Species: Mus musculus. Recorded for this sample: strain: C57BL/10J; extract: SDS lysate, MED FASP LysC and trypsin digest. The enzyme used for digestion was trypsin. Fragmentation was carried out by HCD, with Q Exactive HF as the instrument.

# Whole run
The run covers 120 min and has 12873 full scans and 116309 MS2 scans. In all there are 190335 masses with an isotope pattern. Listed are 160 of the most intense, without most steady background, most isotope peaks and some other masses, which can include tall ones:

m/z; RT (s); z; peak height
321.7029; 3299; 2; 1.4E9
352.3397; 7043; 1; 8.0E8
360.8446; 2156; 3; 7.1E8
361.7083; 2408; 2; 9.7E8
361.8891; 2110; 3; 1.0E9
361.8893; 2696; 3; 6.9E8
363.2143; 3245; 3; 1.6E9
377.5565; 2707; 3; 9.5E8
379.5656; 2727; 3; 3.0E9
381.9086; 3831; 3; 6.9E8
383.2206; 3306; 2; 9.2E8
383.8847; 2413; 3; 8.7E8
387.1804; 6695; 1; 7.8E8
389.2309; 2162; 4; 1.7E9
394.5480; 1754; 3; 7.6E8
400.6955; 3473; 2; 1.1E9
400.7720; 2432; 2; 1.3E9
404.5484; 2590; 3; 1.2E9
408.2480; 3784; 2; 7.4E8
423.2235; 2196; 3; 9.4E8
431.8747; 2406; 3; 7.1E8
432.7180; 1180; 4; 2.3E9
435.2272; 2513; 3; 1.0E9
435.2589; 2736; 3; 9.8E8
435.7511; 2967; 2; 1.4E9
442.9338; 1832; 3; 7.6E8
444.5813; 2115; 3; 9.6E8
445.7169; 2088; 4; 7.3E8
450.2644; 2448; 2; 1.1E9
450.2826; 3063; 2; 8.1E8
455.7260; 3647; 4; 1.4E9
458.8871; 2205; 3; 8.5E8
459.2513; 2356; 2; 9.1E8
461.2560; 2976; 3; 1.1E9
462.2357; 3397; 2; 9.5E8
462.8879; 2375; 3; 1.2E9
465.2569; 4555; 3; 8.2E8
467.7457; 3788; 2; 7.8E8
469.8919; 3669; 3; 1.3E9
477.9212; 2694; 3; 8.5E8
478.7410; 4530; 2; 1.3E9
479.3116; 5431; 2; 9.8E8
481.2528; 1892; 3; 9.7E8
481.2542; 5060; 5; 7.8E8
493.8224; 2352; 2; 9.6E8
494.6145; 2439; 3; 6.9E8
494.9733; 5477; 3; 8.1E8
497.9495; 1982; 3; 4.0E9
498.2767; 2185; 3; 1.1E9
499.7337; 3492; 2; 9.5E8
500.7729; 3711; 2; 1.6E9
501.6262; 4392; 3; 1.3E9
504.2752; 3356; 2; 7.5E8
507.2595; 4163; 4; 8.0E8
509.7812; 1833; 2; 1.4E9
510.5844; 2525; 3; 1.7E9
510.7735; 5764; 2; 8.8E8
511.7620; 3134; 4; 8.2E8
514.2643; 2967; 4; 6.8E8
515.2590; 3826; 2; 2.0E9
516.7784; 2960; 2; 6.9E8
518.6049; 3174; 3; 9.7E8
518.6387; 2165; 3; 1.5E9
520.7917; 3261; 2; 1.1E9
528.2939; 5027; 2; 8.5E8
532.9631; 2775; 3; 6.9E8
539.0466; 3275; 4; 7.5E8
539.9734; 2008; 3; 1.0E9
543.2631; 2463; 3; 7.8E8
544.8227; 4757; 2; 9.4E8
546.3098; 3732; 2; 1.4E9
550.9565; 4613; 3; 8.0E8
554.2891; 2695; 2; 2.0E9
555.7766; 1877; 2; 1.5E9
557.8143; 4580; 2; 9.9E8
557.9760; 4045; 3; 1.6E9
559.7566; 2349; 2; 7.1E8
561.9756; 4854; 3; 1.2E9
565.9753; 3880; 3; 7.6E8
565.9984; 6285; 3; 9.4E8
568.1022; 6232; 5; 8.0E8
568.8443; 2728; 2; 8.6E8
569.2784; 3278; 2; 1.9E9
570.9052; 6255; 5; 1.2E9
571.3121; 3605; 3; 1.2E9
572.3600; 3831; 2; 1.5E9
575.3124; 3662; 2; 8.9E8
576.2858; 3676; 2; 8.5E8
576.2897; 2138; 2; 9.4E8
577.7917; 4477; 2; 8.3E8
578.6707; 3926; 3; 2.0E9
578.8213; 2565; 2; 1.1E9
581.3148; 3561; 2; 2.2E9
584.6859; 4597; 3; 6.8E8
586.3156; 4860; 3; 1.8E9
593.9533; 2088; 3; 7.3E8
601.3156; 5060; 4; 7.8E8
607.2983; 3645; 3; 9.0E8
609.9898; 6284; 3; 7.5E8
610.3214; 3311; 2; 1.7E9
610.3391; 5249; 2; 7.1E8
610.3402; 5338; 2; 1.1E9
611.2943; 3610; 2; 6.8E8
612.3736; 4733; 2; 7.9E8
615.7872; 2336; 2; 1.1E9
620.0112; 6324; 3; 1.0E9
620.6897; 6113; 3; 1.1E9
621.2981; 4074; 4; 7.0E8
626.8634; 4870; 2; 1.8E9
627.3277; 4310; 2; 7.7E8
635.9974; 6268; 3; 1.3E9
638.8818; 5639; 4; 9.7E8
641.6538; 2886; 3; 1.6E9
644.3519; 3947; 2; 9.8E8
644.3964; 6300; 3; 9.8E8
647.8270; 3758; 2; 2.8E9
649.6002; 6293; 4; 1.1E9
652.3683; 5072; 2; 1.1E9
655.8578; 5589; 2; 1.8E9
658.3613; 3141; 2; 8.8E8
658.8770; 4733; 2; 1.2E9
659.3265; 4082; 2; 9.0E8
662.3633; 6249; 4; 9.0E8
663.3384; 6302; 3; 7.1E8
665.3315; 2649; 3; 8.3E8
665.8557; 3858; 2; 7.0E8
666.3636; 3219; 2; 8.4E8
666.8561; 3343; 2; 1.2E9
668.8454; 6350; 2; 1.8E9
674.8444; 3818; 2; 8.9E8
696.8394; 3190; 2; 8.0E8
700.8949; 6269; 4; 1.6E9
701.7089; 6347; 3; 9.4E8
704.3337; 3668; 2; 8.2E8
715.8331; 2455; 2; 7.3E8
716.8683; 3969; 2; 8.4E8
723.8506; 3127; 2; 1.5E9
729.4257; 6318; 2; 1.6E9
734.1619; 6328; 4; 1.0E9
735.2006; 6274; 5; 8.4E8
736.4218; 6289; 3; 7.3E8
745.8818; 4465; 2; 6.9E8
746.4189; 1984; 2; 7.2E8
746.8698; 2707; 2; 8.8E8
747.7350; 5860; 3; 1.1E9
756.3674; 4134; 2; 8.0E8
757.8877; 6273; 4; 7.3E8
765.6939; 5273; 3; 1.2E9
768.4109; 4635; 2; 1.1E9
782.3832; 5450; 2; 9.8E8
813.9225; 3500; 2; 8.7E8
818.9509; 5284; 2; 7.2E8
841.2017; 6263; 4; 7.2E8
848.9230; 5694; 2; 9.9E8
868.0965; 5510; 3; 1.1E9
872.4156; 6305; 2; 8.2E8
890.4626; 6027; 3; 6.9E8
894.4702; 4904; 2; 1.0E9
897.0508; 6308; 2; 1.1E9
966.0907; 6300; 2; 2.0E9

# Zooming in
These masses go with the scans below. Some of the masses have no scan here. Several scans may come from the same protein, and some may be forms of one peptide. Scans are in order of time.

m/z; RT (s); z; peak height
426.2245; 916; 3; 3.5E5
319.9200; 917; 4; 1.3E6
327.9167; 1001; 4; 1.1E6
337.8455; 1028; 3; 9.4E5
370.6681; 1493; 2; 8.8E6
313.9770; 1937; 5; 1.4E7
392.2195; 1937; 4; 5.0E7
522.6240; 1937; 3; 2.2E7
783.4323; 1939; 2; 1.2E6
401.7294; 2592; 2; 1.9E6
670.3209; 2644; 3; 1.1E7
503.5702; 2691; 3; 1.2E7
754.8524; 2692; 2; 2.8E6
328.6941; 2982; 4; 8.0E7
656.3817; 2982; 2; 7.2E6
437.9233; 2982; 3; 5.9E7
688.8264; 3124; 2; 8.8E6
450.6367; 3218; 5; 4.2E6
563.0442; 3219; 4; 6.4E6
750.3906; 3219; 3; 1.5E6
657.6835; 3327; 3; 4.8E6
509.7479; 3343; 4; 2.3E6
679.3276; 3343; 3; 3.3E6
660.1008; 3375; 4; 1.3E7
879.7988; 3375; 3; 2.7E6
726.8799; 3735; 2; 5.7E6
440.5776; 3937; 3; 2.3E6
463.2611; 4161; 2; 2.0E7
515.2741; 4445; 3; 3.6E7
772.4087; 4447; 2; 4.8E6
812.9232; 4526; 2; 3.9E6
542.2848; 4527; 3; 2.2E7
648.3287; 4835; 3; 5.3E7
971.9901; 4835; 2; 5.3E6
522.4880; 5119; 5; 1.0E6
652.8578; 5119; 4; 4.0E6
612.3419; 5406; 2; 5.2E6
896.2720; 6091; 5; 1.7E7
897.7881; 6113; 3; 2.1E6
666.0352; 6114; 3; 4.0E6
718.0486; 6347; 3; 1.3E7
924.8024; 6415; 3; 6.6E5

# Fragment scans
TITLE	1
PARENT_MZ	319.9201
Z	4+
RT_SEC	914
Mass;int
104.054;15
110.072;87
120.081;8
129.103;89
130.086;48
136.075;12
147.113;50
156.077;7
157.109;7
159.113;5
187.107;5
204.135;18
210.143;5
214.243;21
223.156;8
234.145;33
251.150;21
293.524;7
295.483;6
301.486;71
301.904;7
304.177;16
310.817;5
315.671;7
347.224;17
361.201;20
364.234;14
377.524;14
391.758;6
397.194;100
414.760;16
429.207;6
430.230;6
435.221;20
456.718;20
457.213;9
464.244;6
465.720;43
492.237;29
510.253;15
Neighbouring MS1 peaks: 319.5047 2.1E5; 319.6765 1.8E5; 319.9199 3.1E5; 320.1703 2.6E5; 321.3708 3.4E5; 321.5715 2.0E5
Peak assignments:
- b6 2+, 397.194
- y1-H2O, 129.103
- imm(H), 110.072
- y1, 147.113
- y1-NH3, 130.086
- b7 2+, 465.720
- y2, 234.145
- HL internal, 251.150
- b3, 435.221
- b7-H2O 2+, 456.718
- y3, 347.224
- b2, 304.177
- imm(M), 104.054
- b9 3+, 377.524
- b7-NH3 2+, 457.213
- HL-CO internal, 223.156
- imm(F), 120.081
- b7 3+, 310.817
Ranking:
* RFMRSDHLSK [very high]

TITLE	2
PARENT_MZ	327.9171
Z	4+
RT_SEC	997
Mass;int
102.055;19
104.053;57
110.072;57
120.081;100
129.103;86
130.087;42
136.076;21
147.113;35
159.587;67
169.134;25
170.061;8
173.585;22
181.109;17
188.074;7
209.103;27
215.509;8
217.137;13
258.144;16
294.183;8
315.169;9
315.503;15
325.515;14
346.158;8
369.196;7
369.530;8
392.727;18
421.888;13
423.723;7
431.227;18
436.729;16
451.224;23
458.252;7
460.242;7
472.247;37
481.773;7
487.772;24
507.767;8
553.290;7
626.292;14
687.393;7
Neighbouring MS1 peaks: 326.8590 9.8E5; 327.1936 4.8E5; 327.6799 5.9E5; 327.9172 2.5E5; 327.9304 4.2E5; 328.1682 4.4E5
Peak assignments: no assignments
Ranking: no reliable match

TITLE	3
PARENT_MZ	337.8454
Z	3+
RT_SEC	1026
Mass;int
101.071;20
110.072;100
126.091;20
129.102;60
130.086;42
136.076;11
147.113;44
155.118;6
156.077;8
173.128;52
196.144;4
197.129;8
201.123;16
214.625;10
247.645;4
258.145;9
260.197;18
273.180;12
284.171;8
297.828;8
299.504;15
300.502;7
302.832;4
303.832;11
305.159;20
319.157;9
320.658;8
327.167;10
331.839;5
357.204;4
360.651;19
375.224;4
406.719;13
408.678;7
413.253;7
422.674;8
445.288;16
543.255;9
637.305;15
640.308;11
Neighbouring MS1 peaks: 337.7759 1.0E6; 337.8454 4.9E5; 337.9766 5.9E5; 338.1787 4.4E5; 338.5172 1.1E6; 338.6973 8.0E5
Peak assignments:
- imm(H), 110.072
- y1-H2O, 129.102
- y1, 147.113
- y1-NH3, 130.086
- a2, 201.123
- b5, 637.305
- y7 3+, 299.504
- b5 2+, 319.157
- y2-H2O, 258.145
- parent-H2O 3+, 331.839
- y3, 375.224
Ranking:
* DLRDHVEK [moderate]

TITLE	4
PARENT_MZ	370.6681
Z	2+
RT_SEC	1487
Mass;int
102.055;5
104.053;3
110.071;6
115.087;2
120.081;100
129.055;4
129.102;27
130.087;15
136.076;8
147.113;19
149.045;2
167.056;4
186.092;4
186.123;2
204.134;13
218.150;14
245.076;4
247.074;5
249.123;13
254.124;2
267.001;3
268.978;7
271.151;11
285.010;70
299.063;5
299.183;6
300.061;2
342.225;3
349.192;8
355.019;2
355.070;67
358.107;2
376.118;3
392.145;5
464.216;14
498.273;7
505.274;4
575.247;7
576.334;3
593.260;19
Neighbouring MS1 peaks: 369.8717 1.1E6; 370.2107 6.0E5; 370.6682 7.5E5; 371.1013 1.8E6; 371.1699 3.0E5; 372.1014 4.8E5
Peak assignments: no assignments
Ranking: no peptide assigned

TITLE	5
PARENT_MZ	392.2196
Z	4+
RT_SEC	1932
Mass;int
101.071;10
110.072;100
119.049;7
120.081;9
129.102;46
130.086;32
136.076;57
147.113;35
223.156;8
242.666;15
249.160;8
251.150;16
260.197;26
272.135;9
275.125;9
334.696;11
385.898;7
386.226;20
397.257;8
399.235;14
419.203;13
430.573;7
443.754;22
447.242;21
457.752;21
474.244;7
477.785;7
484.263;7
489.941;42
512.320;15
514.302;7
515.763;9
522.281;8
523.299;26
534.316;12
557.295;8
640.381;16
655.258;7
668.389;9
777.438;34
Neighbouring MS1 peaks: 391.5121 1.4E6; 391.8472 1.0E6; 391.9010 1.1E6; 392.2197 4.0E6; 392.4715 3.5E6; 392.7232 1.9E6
Peak assignments:
- imm(H), 110.072
- imm(Y), 136.076
- y1-H2O, 129.102
- y1, 147.113
- y1-NH3, 130.086
- y2, 260.197
- y5 2+, 334.696
- y5, 668.389
- a2, 249.160
- LHRD internal, 522.281
- y4-NH3, 514.302
- y11 3+, 430.573
Ranking:
* YIHSANVLHRDLK [moderate]

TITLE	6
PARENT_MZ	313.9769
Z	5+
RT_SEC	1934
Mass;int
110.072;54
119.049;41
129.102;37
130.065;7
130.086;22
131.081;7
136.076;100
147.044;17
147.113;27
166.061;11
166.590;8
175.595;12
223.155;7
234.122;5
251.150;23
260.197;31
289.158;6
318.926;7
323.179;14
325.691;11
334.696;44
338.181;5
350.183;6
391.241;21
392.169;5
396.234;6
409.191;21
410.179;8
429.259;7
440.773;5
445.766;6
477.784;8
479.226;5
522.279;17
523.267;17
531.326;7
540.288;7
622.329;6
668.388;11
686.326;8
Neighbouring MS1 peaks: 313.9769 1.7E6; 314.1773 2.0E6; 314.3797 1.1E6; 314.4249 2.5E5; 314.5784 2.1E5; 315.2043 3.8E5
Peak assignments:
- imm(Y), 136.076
- imm(H), 110.072
- y5 2+, 334.696
- y1-H2O, 129.102
- y2, 260.197
- y1, 147.113
- IH internal, 251.150
- y1-NH3, 130.086
- y6 2+, 391.241
- LHRD internal, 522.279
- y5, 668.388
- y5-H2O 2+, 325.691
- b6, 686.326
- HSAN internal, 410.179
- IH-CO internal, 223.155
- y4, 531.326
- y7 2+, 440.773
- IHS internal, 338.181
Ranking:
* YIHSANVLHRDLK [very high]

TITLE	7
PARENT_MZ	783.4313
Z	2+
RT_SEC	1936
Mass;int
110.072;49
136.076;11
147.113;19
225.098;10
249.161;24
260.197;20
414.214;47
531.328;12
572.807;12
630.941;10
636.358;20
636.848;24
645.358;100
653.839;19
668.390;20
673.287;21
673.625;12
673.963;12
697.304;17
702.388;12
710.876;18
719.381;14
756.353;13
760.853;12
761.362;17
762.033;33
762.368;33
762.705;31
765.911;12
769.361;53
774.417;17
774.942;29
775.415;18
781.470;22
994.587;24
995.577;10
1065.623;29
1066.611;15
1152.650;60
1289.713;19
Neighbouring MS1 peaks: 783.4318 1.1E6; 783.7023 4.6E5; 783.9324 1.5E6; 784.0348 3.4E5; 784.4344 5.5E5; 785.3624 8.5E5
The same neutral mass as scan 6, at another charge and at about the same time. Shared peaks include that scan's y1, y2, y4 and y5.
Peak assignments:
- y11 2+, 645.358
- y10, 1152.650
- imm(H), 110.072
- b3, 414.214
- y9, 1065.623
- a2, 249.161
- y11-NH3 2+, 636.848
- y8, 994.587
- y6, 781.470
- y11-H2O 2+, 636.358
- y2, 260.197
- y5, 668.390
- y1, 147.113
- y11, 1289.713
- b11 2+, 653.839
- parent-H2O 2+, 774.417
- y4, 531.328
- imm(Y), 136.076
- HS internal, 225.098
Ranking:
* YIHSANVLHRDLK [very high]

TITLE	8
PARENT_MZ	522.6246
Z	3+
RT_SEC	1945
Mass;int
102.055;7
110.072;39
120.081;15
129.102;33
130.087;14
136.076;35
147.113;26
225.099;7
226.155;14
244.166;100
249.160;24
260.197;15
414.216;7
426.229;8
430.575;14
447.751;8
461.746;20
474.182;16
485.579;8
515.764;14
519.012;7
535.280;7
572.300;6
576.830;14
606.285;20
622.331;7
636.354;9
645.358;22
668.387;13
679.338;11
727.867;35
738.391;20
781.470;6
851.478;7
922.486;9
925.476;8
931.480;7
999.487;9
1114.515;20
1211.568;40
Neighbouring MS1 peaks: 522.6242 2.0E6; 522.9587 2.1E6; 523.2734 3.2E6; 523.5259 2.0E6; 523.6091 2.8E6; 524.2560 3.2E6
The same neutral mass as scan 6, in a different charge state and at about the same time. Recurring here: scan 6's y1, y2 and y5.
Peak assignments:
- imm(H), 110.072
- imm(Y), 136.076
- y1-H2O, 129.102
- y1, 147.113
- a2, 249.160
- y11 2+, 645.358
- y2, 260.197
- y11 3+, 430.575
- y1-NH3, 130.087
- y10 2+, 576.830
- y5, 668.387
- y11-H2O 2+, 636.354
- b3, 414.216
- y6, 781.470
Ranking:
* YIHSANVLHRDLK [very high]

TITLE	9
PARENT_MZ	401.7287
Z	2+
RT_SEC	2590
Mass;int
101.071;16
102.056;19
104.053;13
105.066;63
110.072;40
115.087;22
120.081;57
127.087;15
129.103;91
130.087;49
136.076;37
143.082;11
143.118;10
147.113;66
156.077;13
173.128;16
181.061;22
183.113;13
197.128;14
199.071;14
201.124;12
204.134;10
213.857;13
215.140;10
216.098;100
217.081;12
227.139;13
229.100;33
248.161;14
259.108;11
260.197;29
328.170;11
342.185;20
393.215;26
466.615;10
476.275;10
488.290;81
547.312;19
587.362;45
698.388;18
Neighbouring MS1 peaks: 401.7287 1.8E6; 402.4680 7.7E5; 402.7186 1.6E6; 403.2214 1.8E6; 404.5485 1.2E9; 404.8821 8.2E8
Peak assignments:
- b2, 216.098
- y1-H2O, 129.103
- y4, 488.290
- y1, 147.113
- y1-NH3, 130.087
- y5, 587.362
- PM internal, 229.100
- y2, 260.197
- parent-NH3 2+, 393.215
- PMI internal, 342.185
- y6-NH3, 698.388
- imm(Q), 101.071
- VP internal, 197.128
- b2-NH3, 199.071
- imm(M), 104.053
- VPM internal, 328.170
Ranking:
* SQVPMIK [moderate]

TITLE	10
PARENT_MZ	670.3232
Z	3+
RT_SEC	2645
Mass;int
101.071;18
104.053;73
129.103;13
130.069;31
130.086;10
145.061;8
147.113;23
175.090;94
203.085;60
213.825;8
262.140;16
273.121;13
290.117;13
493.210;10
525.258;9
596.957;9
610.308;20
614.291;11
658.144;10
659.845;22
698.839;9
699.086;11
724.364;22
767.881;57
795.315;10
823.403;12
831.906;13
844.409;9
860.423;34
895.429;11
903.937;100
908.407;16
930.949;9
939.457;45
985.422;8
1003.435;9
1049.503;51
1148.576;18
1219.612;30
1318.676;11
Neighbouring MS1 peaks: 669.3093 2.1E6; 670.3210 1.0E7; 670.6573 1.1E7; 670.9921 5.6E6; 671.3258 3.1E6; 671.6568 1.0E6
Peak assignments:
- y17 2+, 903.937
- a2, 175.090
- imm(M), 104.053
- b2, 203.085
- y14 2+, 767.881
- y9, 1049.503
- y18 2+, 939.457
- y16 2+, 860.423
- y11, 1219.612
- y1, 147.113
- y13 2+, 724.364
- y12 2+, 659.845
- y11 2+, 610.308
- y10, 1148.576
- imm(Q), 101.071
- y2, 262.140
- b3, 290.117
- y15 2+, 831.906
- y1-H2O, 129.103
- SGQ internal, 273.121
- y15-NH3 2+, 823.403
- y12, 1318.676
- y17-NH3 2+, 895.429
- y1-NH3, 130.086
- y9 2+, 525.258
- y18-NH3 2+, 930.949
- y7-NH3, 844.409
- SG internal, 145.061
Ranking:
* MASGQSEVAVGMSREQVDK [very high]

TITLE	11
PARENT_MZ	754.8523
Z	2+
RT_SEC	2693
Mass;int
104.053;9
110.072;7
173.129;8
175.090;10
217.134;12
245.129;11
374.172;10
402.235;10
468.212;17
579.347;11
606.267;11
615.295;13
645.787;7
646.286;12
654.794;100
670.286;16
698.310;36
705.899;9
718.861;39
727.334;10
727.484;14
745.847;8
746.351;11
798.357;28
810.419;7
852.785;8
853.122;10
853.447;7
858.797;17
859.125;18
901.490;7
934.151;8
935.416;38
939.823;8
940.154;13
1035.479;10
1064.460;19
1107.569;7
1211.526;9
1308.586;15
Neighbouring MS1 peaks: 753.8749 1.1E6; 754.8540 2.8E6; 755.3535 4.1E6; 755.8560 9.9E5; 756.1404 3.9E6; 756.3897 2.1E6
Peak assignments:
- y10 2+, 654.794
- y7, 935.416
- y11 2+, 698.310
- y6, 798.357
- y8, 1064.460
- y7 2+, 468.212
- y10, 1308.586
- PF-CO internal, 217.134
- y10-NH3 2+, 646.286
- parent-H2O 2+ isotope, 746.351
- y9 2+, 606.267
- PF internal, 245.129
- PFE internal, 374.172
- y9, 1211.526
- parent-H2O 2+, 745.847
- a2, 173.129
- imm(H), 110.072
- y10-H2O 2+, 645.787
Ranking:
* ISPFEHQTYCQR [very high]

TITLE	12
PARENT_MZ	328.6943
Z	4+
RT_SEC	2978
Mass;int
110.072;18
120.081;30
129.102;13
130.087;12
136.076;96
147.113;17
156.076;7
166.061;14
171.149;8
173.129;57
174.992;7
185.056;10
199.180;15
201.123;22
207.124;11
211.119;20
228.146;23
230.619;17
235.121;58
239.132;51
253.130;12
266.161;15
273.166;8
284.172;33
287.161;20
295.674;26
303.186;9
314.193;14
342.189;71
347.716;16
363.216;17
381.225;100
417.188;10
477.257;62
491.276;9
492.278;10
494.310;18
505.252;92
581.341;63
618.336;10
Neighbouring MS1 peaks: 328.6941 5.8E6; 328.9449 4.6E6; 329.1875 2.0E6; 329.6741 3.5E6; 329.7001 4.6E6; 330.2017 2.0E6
Peak assignments:
- y3, 381.225
- imm(Y), 136.076
- b4, 505.252
- b3, 342.189
- y5, 581.341
- a4, 477.257
- PH internal, 235.121
- LS-CO internal, 173.129
- y2, 284.172
- b2, 228.146
- LS internal, 201.123
- b2-NH3, 211.119
- y4, 494.310
- imm(H), 110.072
- y1, 147.113
- y3-H2O, 363.216
- y6 2+, 347.716
- y2-H2O, 266.161
- a3, 314.193
- y1-H2O, 129.102
- b4 2+, 253.130
- y1-NH3, 130.087
- PH-CO internal, 207.124
- b5, 618.336
Ranking:
* ARNYLLSLPHK [very high]

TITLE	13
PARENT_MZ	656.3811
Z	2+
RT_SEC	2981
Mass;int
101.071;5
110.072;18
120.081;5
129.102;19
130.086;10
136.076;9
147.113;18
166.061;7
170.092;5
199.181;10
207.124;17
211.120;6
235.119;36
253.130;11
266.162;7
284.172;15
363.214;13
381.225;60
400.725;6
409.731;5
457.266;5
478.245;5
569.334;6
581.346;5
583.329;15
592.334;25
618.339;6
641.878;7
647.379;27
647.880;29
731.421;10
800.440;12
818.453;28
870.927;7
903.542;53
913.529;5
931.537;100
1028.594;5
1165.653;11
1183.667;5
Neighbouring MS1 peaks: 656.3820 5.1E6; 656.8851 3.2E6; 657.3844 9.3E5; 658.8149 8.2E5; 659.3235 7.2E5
Same neutral mass as scan 12, in a different charge state and at about the same time. Recurring here: scan 12's b5, y1, y2, y3 and y5.
Peak assignments:
- b8, 931.537
- y3, 381.225
- a8, 903.542
- PH internal, 235.119
- parent-H2O 2+ isotope, 647.880
- b7, 818.453
- parent-H2O 2+, 647.379
- y1-H2O, 129.102
- y1, 147.113
- imm(H), 110.072
- PH-CO internal, 207.124
- y2, 284.172
- b10 2+, 583.329
- y3-H2O, 363.214
- b7-H2O, 800.440
- b10, 1165.653
- b6, 731.421
- y1-NH3, 130.086
- imm(Y), 136.076
- y2-H2O, 266.162
- b5, 618.339
- b7-H2O 2+, 400.725
- b2-NH3, 211.120
- y5, 581.346
- b9, 1028.594
- b8-H2O, 913.529
- b7 2+, 409.731
- b8-H2O 2+, 457.266
Ranking:
* ARNYLLSLPHK [very high]

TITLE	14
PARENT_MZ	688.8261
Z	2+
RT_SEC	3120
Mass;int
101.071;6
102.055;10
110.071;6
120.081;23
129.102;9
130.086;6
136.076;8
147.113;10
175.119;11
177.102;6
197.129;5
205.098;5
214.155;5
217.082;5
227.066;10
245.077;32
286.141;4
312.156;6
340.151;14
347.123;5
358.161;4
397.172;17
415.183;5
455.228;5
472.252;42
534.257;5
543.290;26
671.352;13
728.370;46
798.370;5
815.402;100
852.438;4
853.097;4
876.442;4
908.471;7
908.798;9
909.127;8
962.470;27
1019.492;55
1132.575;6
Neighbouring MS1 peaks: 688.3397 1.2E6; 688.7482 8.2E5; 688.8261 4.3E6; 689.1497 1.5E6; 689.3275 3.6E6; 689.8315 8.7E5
Peak assignments:
- y8, 815.402
- y10, 1019.492
- y7, 728.370
- y4, 472.252
- b2, 245.077
- y9, 962.470
- y5, 543.290
- imm(F), 120.081
- b4-H2O, 397.172
- b3-H2O, 340.151
- y6, 671.352
- y1, 175.119
- a1, 102.055
- b2-H2O, 227.066
- y11, 1132.575
- GF-CO internal, 177.102
- imm(Q), 101.071
- y4-NH3, 455.228
- y8-NH3, 798.370
- GF internal, 205.098
- a2, 217.082
- b4, 415.183
- DLG internal, 286.141
- b3, 358.161
Ranking:
* EDLGFSGQAPAER [very high]

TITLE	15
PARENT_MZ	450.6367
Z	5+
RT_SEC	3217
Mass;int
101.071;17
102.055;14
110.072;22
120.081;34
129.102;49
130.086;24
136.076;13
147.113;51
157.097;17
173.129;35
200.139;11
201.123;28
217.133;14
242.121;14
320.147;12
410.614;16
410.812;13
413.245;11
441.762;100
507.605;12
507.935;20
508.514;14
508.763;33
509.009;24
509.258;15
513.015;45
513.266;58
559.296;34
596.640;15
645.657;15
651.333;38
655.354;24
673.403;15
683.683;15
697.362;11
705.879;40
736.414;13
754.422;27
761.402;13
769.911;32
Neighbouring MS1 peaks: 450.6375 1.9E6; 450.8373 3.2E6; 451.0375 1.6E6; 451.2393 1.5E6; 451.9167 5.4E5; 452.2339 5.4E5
Peak assignments:
- y1, 147.113
- y1-H2O, 129.102
- y11 2+, 705.879
- y15 3+, 651.333
- a2, 173.129
- y13 3+, 559.296
- imm(F), 120.081
- y12 2+, 769.911
- b2, 201.123
- y1-NH3, 130.086
- y10 2+, 655.354
- imm(H), 110.072
- imm(Q), 101.071
- y16 5+, 410.614
- y16 3+, 683.683
- imm(E), 102.055
- y12-NH3 2+, 761.402
- y16 5+ isotope, 410.812
- imm(Y), 136.076
- y11-NH3 2+, 697.362
Ranking:
* ISPFEHQTYCQRTLREIK [high]

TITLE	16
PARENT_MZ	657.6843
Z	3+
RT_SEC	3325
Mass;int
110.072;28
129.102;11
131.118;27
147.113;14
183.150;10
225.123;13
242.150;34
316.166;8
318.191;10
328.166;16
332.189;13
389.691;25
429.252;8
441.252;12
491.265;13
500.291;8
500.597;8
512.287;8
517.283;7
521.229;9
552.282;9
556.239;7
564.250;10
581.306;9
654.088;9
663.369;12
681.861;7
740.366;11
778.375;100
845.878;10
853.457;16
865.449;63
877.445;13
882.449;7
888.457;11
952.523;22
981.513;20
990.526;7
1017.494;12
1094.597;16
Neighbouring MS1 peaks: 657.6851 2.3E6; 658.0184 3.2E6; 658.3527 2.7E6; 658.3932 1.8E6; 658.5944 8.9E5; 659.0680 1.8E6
Peak assignments:
- y7, 778.375
- y17 2+, 865.449
- b2, 242.150
- y7 2+, 389.691
- b10, 981.513
- b11, 1094.597
- y1, 147.113
- b2-NH3, 225.123
- y8, 877.445
- b10 2+, 491.265
- y1-H2O, 129.102
- y5, 552.282
- b9, 882.449
- y9, 990.526
Ranking:
* LQPDRGAGSVLVPEQGGYK [high]

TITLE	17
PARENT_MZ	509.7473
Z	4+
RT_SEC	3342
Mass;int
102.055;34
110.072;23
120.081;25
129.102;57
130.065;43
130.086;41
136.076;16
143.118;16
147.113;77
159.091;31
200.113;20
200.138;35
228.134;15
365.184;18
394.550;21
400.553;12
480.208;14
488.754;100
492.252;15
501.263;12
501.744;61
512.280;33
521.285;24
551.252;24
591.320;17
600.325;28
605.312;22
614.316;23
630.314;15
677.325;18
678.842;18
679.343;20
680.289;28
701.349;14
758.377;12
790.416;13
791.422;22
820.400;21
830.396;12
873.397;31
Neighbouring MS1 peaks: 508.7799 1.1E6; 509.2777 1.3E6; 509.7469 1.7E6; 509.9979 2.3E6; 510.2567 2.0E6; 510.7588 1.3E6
Peak assignments:
- y1, 147.113
- y1-H2O, 129.102
- y1-NH3, 130.086
- a1, 102.055
- b8-H2O 2+, 512.280
- imm(W), 159.091
- y6, 680.289
- imm(F), 120.081
- b8 2+, 521.285
- y5, 551.252
- b9 2+, 614.316
- b9-H2O 2+, 605.312
- b10 2+ isotope, 679.343
- y3, 365.184
- b10 2+, 678.842
- y4, 480.208
Ranking:
* EIRPFRQNWEEADSMK [high]

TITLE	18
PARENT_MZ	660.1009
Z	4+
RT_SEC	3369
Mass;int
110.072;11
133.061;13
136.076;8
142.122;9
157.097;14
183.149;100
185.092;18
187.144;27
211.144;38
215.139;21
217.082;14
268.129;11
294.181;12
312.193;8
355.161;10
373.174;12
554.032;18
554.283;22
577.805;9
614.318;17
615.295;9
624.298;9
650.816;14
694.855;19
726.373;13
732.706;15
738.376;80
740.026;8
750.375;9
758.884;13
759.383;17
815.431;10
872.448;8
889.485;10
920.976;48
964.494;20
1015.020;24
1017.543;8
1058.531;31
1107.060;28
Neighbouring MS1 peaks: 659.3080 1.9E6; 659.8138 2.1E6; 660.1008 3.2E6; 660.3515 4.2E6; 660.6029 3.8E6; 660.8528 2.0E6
Peak assignments:
- PI-CO internal, 183.149
- y20 3+, 738.376
- y16 2+, 920.976
- PI internal, 211.144
- y19 2+, 1058.531
- y20 2+, 1107.060
- a2, 187.144
- y18 2+, 1015.020
- b2, 215.139
- y17 2+, 964.494
- y12 2+, 694.855
- PS internal, 185.092
- y16 3+, 614.318
- y13 2+ isotope, 759.383
- PS-CO internal, 157.097
- y13 2+, 758.884
- b3-H2O, 294.181
- PSTS internal, 373.174
- imm(H), 110.072
- y14 2+, 815.431
- y8, 889.485
- y13-NH3 2+, 750.375
- y10 2+, 577.805
- imm(Y), 136.076
- y9, 1017.543
- y15 2+, 872.448
- b3, 312.193
Ranking:
* LTPIPSTSPNLQAYHQGNTQVSRK [very high]

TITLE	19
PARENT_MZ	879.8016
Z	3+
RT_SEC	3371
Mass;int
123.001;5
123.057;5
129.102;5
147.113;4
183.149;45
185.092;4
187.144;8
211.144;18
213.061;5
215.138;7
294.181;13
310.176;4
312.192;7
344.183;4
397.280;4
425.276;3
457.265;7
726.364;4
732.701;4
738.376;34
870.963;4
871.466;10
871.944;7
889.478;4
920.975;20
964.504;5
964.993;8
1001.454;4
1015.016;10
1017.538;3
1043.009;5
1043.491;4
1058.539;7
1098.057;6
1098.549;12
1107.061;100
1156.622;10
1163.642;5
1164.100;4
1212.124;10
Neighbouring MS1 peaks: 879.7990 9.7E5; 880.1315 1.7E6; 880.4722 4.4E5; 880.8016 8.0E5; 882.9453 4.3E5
Same neutral mass as scan 18, at another charge and at about the same time. Recurring here: that scan's b3, y8, y9, y16 2+, y17 2+, y18 2+, y19 2+ and y20 2+.
Peak assignments:
- y20 2+, 1107.061
- PI-CO internal, 183.149
- y16 2+, 920.975
- PI internal, 211.144
- b3-H2O, 294.181
- y20-NH3 2+, 1098.549
- y8-H2O, 871.466
- y18 2+, 1015.016
- y22 2+, 1212.124
- a2, 187.144
- b3, 312.192
- b2, 215.138
- y19 2+, 1058.539
- y20-H2O 2+, 1098.057
- y17 2+, 964.504
- y1-H2O, 129.102
- y8, 889.478
- a4, 397.280
- PS internal, 185.092
- y1, 147.113
- y9, 1017.538
- b4, 425.276
Ranking:
* LTPIPSTSPNLQAYHQGNTQVSRK [high]

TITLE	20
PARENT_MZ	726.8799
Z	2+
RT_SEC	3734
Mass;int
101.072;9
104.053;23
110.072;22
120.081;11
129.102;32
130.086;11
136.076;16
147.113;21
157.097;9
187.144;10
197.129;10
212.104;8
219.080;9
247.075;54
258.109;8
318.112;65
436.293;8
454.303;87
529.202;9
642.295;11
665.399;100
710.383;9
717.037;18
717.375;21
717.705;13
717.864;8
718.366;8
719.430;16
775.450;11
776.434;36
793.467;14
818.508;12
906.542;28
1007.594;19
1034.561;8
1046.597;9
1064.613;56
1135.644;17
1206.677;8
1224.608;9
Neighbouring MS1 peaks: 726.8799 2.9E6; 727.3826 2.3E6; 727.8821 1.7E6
Peak assignments:
- y6, 665.399
- y4, 454.303
- b3, 318.112
- y10, 1064.613
- b2, 247.075
- y7-NH3, 776.434
- y1-H2O, 129.102
- y8, 906.542
- imm(M), 104.053
- y1, 147.113
- y9, 1007.594
- y11, 1135.644
- y1-NH3, 130.086
- b7-H2O, 642.295
- a2, 219.080
- imm(Q), 101.072
- y10-H2O, 1046.597
- DAA internal, 258.109
- parent-NH3 2+, 718.366
- y4-H2O, 436.293
- y12, 1206.677
- PN internal, 212.104
Ranking:
* MDAAGTLQPNPPLK [very high]

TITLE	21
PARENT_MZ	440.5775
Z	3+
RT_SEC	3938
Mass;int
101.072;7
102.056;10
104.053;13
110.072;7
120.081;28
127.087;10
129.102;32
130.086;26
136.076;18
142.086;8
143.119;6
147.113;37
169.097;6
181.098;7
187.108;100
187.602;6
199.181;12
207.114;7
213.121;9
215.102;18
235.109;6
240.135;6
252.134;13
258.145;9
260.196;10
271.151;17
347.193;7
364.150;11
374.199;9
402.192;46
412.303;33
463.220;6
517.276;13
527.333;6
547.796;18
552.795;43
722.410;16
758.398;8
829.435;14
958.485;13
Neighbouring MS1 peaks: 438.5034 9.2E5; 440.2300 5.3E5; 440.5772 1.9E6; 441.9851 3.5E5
Peak assignments:
- b3, 402.192
- y1, 147.113
- y1-H2O, 129.102
- imm(F), 120.081
- y1-NH3, 130.086
- b2, 271.151
- y6, 722.410
- imm(M), 104.053
- SFE internal, 364.150
- y2, 260.196
- imm(E), 102.056
- a3, 374.199
- VSFE internal, 463.220
Ranking:
* RNMPVSFEVIK [very high]

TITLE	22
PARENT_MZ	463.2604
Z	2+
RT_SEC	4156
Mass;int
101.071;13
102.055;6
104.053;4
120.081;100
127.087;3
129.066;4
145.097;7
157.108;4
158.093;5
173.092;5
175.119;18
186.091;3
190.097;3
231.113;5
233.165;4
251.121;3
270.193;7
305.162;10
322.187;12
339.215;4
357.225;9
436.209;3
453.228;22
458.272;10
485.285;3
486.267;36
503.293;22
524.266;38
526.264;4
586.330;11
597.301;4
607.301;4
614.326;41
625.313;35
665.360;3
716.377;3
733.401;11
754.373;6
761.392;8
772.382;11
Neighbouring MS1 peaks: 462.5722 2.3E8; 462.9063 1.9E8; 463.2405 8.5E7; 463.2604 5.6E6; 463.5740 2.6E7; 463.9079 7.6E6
Peak assignments: no assignments
Ranking: unidentified
A peptide near this m/z would explain some peaks: RISEQFTAMFR [z=3] - y1 175.119, b2 270.193, y2 322.187, b3 357.225, y3 453.228, b4 486.267, y4 524.266, b5 614.326, y5 625.313, b6 761.392, y6 772.382

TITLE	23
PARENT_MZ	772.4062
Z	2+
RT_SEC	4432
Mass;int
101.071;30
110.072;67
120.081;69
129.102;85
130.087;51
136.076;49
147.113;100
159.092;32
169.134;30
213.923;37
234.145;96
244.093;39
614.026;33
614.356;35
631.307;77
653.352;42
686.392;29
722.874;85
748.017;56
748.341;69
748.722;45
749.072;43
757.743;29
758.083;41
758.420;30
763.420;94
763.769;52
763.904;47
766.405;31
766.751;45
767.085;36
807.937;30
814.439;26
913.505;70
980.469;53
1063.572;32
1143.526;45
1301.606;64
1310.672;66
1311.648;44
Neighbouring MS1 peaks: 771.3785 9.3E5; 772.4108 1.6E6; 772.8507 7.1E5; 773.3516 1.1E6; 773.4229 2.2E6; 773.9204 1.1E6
Peak assignments:
- y1, 147.113
- y2, 234.145
- y1-H2O, 129.102
- y12 2+, 722.874
- y6, 631.307
- b7, 913.505
- imm(F), 120.081
- b11, 1310.672
- y1-NH3, 130.087
- b5, 653.352
- imm(W), 159.092
- a2, 169.134
- PWNRLF internal, 814.439
Ranking:
* VPWNRLFPNADSK [high]

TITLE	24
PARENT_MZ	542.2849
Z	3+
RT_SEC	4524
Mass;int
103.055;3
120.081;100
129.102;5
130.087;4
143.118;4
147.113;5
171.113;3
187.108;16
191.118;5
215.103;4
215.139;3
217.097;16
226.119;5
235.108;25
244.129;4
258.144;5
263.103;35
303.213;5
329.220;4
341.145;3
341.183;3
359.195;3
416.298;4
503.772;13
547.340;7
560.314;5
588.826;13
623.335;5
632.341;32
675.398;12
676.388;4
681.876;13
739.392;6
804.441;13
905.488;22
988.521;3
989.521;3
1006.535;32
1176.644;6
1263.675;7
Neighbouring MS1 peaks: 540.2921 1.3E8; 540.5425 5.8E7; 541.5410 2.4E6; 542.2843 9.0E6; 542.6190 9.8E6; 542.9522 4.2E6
Peak assignments:
- imm(F), 120.081
- b2, 263.103
- y11 2+, 632.341
- y8, 1006.535
- a2, 235.108
- y7, 905.488
- VS internal, 187.108
- y10 2+, 588.826
- y8 2+, 503.772
- y6, 804.441
- y12 2+, 681.876
- y5, 675.398
- y4, 547.340
- y11, 1263.675
- y13 2+, 739.392
- y10, 1176.644
- y2, 303.213
- y1, 147.113
- SGL internal, 258.144
- y9 2+, 560.314
- y11-H2O 2+, 623.335
- y1-H2O, 129.102
- VSG-H2O internal, 226.119
- GL-CO internal, 143.118
- DV internal, 215.103
- y3, 416.298
- VSG internal, 244.129
- y1-NH3, 130.087
- y8-H2O isotope, 989.521
- LT internal, 215.139
- SGLT internal, 359.195
- GL internal, 171.113
- y8-H2O, 988.521
Ranking:
* FDVSGLTTEQMLRK [very high]

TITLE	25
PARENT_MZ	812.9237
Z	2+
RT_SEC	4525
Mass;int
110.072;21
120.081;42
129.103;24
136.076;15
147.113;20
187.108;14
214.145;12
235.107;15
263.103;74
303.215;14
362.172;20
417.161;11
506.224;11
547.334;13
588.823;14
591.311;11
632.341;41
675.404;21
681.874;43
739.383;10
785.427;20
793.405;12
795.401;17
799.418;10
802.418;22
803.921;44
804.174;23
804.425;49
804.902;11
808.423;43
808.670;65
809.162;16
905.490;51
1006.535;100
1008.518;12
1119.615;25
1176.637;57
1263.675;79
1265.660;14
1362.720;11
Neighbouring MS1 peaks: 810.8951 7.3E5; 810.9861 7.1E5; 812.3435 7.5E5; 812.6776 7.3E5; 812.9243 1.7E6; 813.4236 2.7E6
Same neutral mass as scan 24, at another charge and at about the same time. Shared peaks include that scan's y7, y8, y10, y10 2+, y11, y11 2+, y12 2+ and y13 2+.
Peak assignments:
- y8, 1006.535
- y11, 1263.675
- b2, 263.103
- y10, 1176.637
- y7, 905.490
- parent-H2O 2+ isotope, 804.425
- parent-H2O 2+, 803.921
- y12 2+, 681.874
- imm(F), 120.081
- y11 2+, 632.341
- y9, 1119.615
- y1-H2O, 129.103
- y5, 675.404
- y1, 147.113
- b3, 362.172
- a2, 235.107
- y2, 303.215
- VS internal, 187.108
- y10 2+, 588.823
- y4, 547.334
- y12, 1362.720
- b5, 506.224
- y13 2+, 739.383
Ranking:
* FDVSGLTTEQMLRK [very high]

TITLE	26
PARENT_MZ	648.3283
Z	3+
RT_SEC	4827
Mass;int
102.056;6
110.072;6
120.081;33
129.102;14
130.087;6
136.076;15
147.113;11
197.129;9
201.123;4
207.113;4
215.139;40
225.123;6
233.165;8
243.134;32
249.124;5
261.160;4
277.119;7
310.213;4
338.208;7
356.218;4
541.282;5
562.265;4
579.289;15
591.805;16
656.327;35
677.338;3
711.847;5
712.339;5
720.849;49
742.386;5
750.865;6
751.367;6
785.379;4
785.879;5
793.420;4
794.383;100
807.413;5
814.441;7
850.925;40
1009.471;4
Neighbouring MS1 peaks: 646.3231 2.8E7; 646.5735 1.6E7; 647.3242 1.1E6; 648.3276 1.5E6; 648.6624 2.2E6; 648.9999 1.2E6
Peak assignments:
- y13 2+, 794.383
- y12 2+, 720.849
- a2, 215.139
- y14 2+, 850.925
- y11 2+, 656.327
- imm(F), 120.081
- b2, 243.134
- y10 2+, 591.805
- y5, 579.289
- imm(Y), 136.076
- IF-CO internal, 233.165
- FE internal, 277.119
- b3-H2O, 338.208
- b2-H2O, 225.123
- a1, 102.056
- b13-NH3 2+, 751.367
- FE-CO internal, 249.124
- y12-NH3 2+, 712.339
- y9 2+, 541.282
- y13-H2O 2+ isotope, 785.879
- y12-H2O 2+, 711.847
- IF internal, 261.160
- y13-H2O 2+, 785.379
- y5-NH3, 562.265
- b3, 356.218
Ranking:
* ELIFEETARFQPGYRS [high]

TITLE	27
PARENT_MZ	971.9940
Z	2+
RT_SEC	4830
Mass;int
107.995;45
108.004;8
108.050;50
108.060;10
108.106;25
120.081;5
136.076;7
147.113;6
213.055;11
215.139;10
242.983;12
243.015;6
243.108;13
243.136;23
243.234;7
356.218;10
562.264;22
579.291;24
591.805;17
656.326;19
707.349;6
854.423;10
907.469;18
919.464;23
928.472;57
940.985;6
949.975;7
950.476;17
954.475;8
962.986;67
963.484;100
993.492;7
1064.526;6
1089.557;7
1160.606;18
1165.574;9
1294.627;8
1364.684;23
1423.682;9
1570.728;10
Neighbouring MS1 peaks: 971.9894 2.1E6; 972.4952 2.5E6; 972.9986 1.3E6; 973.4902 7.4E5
The same neutral mass as scan 26, at another charge and at about the same time. The peaks in common include scan 26's b2, b3, y5, y10 2+ and y11 2+.
Peak assignments:
- parent-NH3 2+, 963.484
- parent-H2O 2+, 962.986
- y5, 579.291
- b2, 243.136
- b11, 1364.684
- b15 2+, 919.464
- y5-NH3, 562.264
- y11 2+, 656.326
- y15 2+, 907.469
- y10 2+, 591.805
- y13-NH3, 1570.728
- y7, 854.423
- a2, 215.139
- b3, 356.218
- y10-NH3, 1165.574
- y11-NH3, 1294.627
- imm(Y), 136.076
- y8-NH3, 993.492
- b9, 1089.557
- y9-NH3, 1064.526
- y6, 707.349
- imm(F), 120.081
Ranking:
* ELIFEETARFQPGYRS [high]

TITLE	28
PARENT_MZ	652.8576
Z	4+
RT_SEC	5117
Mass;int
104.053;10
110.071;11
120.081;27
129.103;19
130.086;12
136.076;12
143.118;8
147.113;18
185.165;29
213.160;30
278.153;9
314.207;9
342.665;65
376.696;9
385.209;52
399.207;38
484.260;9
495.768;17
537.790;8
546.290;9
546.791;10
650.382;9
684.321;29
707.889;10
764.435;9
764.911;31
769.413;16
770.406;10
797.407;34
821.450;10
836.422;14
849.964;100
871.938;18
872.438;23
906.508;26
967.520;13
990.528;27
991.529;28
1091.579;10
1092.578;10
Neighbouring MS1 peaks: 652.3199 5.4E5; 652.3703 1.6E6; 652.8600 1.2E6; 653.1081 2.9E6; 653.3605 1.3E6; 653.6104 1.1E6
Peak assignments:
- y15 2+, 849.964
- b5 2+, 342.665
- b6 2+, 399.207
- b6, 797.407
- y13 2+, 764.911
- b5, 684.321
- imm(F), 120.081
- y16 2+, 906.508
- y1-H2O, 129.103
- y1, 147.113
- a6, 769.413
- b8, 967.520
- y1-NH3, 130.086
- imm(H), 110.071
- imm(M), 104.053
- y14 2+, 821.450
- y12 2+, 707.889
- y11 2+, 650.382
- b8 2+, 484.260
- y2, 278.153
Ranking:
* FRHENIIGINDIIRAPTIEQMK [high]

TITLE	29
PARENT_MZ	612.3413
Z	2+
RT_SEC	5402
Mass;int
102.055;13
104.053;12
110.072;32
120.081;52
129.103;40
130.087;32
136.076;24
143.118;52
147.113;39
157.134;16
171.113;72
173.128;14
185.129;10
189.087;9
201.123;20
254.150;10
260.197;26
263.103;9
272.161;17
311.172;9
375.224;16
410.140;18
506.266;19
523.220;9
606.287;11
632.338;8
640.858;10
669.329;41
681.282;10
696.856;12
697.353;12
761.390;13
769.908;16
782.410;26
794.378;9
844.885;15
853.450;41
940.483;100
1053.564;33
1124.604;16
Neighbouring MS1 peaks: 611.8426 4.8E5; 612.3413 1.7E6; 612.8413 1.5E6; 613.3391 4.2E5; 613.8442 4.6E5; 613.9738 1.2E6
Peak assignments:
- y8, 940.483
- b2, 171.113
- a2, 143.118
- y5, 669.329
- y7, 853.450
- y1-H2O, 129.103
- y1, 147.113
- y9, 1053.564
- y1-NH3, 130.087
- y6, 782.410
- y2, 260.197
- imm(Y), 136.076
- IS internal, 201.123
- y4, 506.266
- YMD internal, 410.140
- AIS internal, 272.161
- y10, 1124.604
- AI-CO internal, 157.134
- y3, 375.224
- IS-CO internal, 173.128
- imm(M), 104.053
- AI internal, 185.129
- AIS-H2O internal, 254.150
- IYMD internal, 523.220
Ranking:
* VAISAIYMDLK [very high]

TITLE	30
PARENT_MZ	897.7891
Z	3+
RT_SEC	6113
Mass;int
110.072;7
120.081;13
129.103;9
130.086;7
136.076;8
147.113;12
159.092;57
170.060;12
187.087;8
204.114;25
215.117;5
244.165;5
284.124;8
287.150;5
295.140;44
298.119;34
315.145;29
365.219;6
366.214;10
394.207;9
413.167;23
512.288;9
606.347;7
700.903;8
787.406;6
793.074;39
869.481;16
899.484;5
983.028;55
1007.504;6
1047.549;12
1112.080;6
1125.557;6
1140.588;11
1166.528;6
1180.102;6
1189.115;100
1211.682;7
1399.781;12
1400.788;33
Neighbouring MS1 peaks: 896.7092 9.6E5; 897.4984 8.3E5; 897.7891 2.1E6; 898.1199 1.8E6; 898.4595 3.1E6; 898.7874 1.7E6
Peak assignments:
- y22 2+, 1189.115
- imm(W), 159.092
- y18 2+, 983.028
- y22 3+, 793.074
- b2-NH3, 298.119
- b2, 315.145
- PGEE internal, 413.167
- imm(F), 120.081
- y1, 147.113
- y19 2+, 1047.549
- y21 2+, 1140.588
- y4, 512.288
- y1-H2O, 129.103
- PGE internal, 284.124
- y10, 1211.682
- y1-NH3, 130.086
- y10 2+, 606.347
- y3, 365.219
- y22-H2O 2+, 1180.102
- y20 2+, 1112.080
- a2, 287.150
Ranking:
* WQPGEEPAGSVVQDSRLETIFFAK [high]

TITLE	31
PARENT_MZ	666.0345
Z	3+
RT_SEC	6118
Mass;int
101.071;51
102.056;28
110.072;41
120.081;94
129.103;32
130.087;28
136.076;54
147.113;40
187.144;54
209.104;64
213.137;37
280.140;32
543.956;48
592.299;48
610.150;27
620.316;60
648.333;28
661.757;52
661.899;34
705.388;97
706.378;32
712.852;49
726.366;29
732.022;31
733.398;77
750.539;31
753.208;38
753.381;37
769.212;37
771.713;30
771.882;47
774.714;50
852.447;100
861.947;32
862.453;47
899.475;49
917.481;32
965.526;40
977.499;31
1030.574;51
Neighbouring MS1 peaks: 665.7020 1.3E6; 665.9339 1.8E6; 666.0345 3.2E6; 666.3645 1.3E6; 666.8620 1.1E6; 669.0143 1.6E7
Peak assignments:
- y8, 852.447
- y7, 705.388
- imm(F), 120.081
- b6, 733.398
- b5, 620.316
- imm(Y), 136.076
- b9, 1030.574
- b8-H2O, 899.475
- y6, 592.299
- y1, 147.113
- y9, 965.526
- b8, 917.481
- y1-H2O, 129.103
- y1-NH3, 130.087
Ranking:
* YRVSNIPSLIFLDATTGK selected as M+1 [high]

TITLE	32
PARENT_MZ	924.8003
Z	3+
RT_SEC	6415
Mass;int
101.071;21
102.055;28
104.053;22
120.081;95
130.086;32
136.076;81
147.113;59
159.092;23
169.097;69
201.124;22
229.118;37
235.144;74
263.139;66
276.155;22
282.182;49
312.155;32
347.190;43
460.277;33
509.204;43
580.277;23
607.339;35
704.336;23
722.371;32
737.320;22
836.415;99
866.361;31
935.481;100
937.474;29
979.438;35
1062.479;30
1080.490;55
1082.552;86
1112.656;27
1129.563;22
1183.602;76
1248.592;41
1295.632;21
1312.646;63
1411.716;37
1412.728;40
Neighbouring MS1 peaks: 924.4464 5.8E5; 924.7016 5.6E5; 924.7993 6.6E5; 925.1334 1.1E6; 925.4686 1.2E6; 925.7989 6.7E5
Peak assignments:
- y8, 935.481
- y7, 836.415
- imm(F), 120.081
- y9, 1082.552
- imm(Y), 136.076
- y10, 1183.602
- a2, 235.144
- PA internal, 169.097
- b2, 263.139
- y11, 1312.646
- y1, 147.113
- b9, 1080.490
- PAI internal, 282.182
- y3, 347.190
- b4, 509.204
- b11, 1248.592
- y12 isotope, 1412.728
- y12, 1411.716
- VE internal, 229.118
- b8, 979.438
- y5, 607.339
- y4, 460.277
- y6, 722.371
- y1-NH3, 130.086
- b7, 866.361
- b9-H2O, 1062.479
- imm(E), 102.055
- y2, 276.155
- b6, 737.320
- VE-CO internal, 201.124
- imm(M), 104.053
- y11-NH3, 1295.632
Ranking:
* YVMDVEEITPAIVETFVNDFLAEK [very high]

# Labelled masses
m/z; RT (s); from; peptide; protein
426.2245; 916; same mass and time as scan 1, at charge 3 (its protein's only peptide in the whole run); RFMRSDHLSK; Sp4 (or a close relative) (rests on one peptide)
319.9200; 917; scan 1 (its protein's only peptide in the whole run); RFMRSDHLSK; Sp4 (or a close relative) (rests on one peptide)
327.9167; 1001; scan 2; unassigned; -
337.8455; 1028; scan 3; DLRDHVEK (uncertain); Traf3, if the peptide is right
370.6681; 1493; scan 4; unassigned; -
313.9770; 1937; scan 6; YIHSANVLHRDLK; Mapk1 (or a close relative)
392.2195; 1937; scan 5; YIHSANVLHRDLK (uncertain); Mapk1 (or a close relative), if the peptide is right
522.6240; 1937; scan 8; YIHSANVLHRDLK; Mapk1 (or a close relative)
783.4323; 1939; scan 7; YIHSANVLHRDLK; Mapk1 (or a close relative)
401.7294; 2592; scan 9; SQVPMIK (uncertain); Traf3, if the peptide is right
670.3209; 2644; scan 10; MASGQSEVAVGMSREQVDK; Prune1
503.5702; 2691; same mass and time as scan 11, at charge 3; ISPFEHQTYCQR; Mapk1 (or a close relative)
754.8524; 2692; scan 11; ISPFEHQTYCQR; Mapk1 (or a close relative)
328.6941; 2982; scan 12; ARNYLLSLPHK; Mapk1
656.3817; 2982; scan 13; ARNYLLSLPHK; Mapk1
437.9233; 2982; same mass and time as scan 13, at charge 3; ARNYLLSLPHK; Mapk1
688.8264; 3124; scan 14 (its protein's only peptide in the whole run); EDLGFSGQAPAER; Gpr37 (rests on one peptide)
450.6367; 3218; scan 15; ISPFEHQTYCQRTLREIK; Mapk1
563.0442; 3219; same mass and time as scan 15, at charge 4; ISPFEHQTYCQRTLREIK; Mapk1
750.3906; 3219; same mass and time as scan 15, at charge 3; ISPFEHQTYCQRTLREIK; Mapk1
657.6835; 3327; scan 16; LQPDRGAGSVLVPEQGGYK; Traf3
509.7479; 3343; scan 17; EIRPFRQNWEEADSMK; Traf3
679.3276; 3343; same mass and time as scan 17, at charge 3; EIRPFRQNWEEADSMK; Traf3
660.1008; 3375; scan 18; LTPIPSTSPNLQAYHQGNTQVSRK; Prune1
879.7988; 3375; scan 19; LTPIPSTSPNLQAYHQGNTQVSRK; Prune1
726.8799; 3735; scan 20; MDAAGTLQPNPPLK; Traf3
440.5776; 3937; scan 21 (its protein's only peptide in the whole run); RNMPVSFEVIK; Stau2 (rests on one peptide)
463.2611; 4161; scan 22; unassigned; -
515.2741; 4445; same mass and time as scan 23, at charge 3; VPWNRLFPNADSK; Mapk1
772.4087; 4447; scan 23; VPWNRLFPNADSK; Mapk1
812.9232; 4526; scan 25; FDVSGLTTEQMLRK; Prune1
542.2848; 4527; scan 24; FDVSGLTTEQMLRK; Prune1
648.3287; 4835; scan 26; ELIFEETARFQPGYRS; Mapk1
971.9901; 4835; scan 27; ELIFEETARFQPGYRS; Mapk1
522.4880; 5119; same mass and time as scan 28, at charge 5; FRHENIIGINDIIRAPTIEQMK; Mapk1
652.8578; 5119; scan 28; FRHENIIGINDIIRAPTIEQMK; Mapk1
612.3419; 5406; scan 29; VAISAIYMDLK; Prune1
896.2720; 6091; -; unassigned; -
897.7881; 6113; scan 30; WQPGEEPAGSVVQDSRLETIFFAK; Uchl5
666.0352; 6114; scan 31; YRVSNIPSLIFLDATTGK selected as M+1; Nxn
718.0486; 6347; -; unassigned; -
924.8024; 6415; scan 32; YVMDVEEITPAIVETFVNDFLAEK; Nxn

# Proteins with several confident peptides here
- Scans 6, 7, 8, 11, 12, 13, 15, 23, 26, 27 and 28: 7 peptides of Mitogen-activated protein kinase 1 (Mapk1, P63085). These scans cover residues 54-71, 76-97, 137-149, 258-268, 271-283 and 343-358 of its 358 residues. 2 of the peptides could also come from a close relative. Scan 5 may belong here too.
- Scans 10, 18, 19, 24, 25 and 29: 4 peptides of Exopolyphosphatase PRUNE1 (Prune1, Q8BIW1). These scans cover residues 223-236, 248-258, 326-349 and 368-386 of its 454 residues.
- Scans 16, 17 and 20: 3 peptides of TNF receptor-associated factor 3 (Traf3, Q60803). These scans cover residues 7-39 and 335-350 of its 567 residues. Scans 3 and 9 may belong here too.
- Scans 31 and 32: 2 peptides of Nucleoredoxin (Nxn, P97346). These scans cover residues 127-144 and 406-429 of its 435 residues.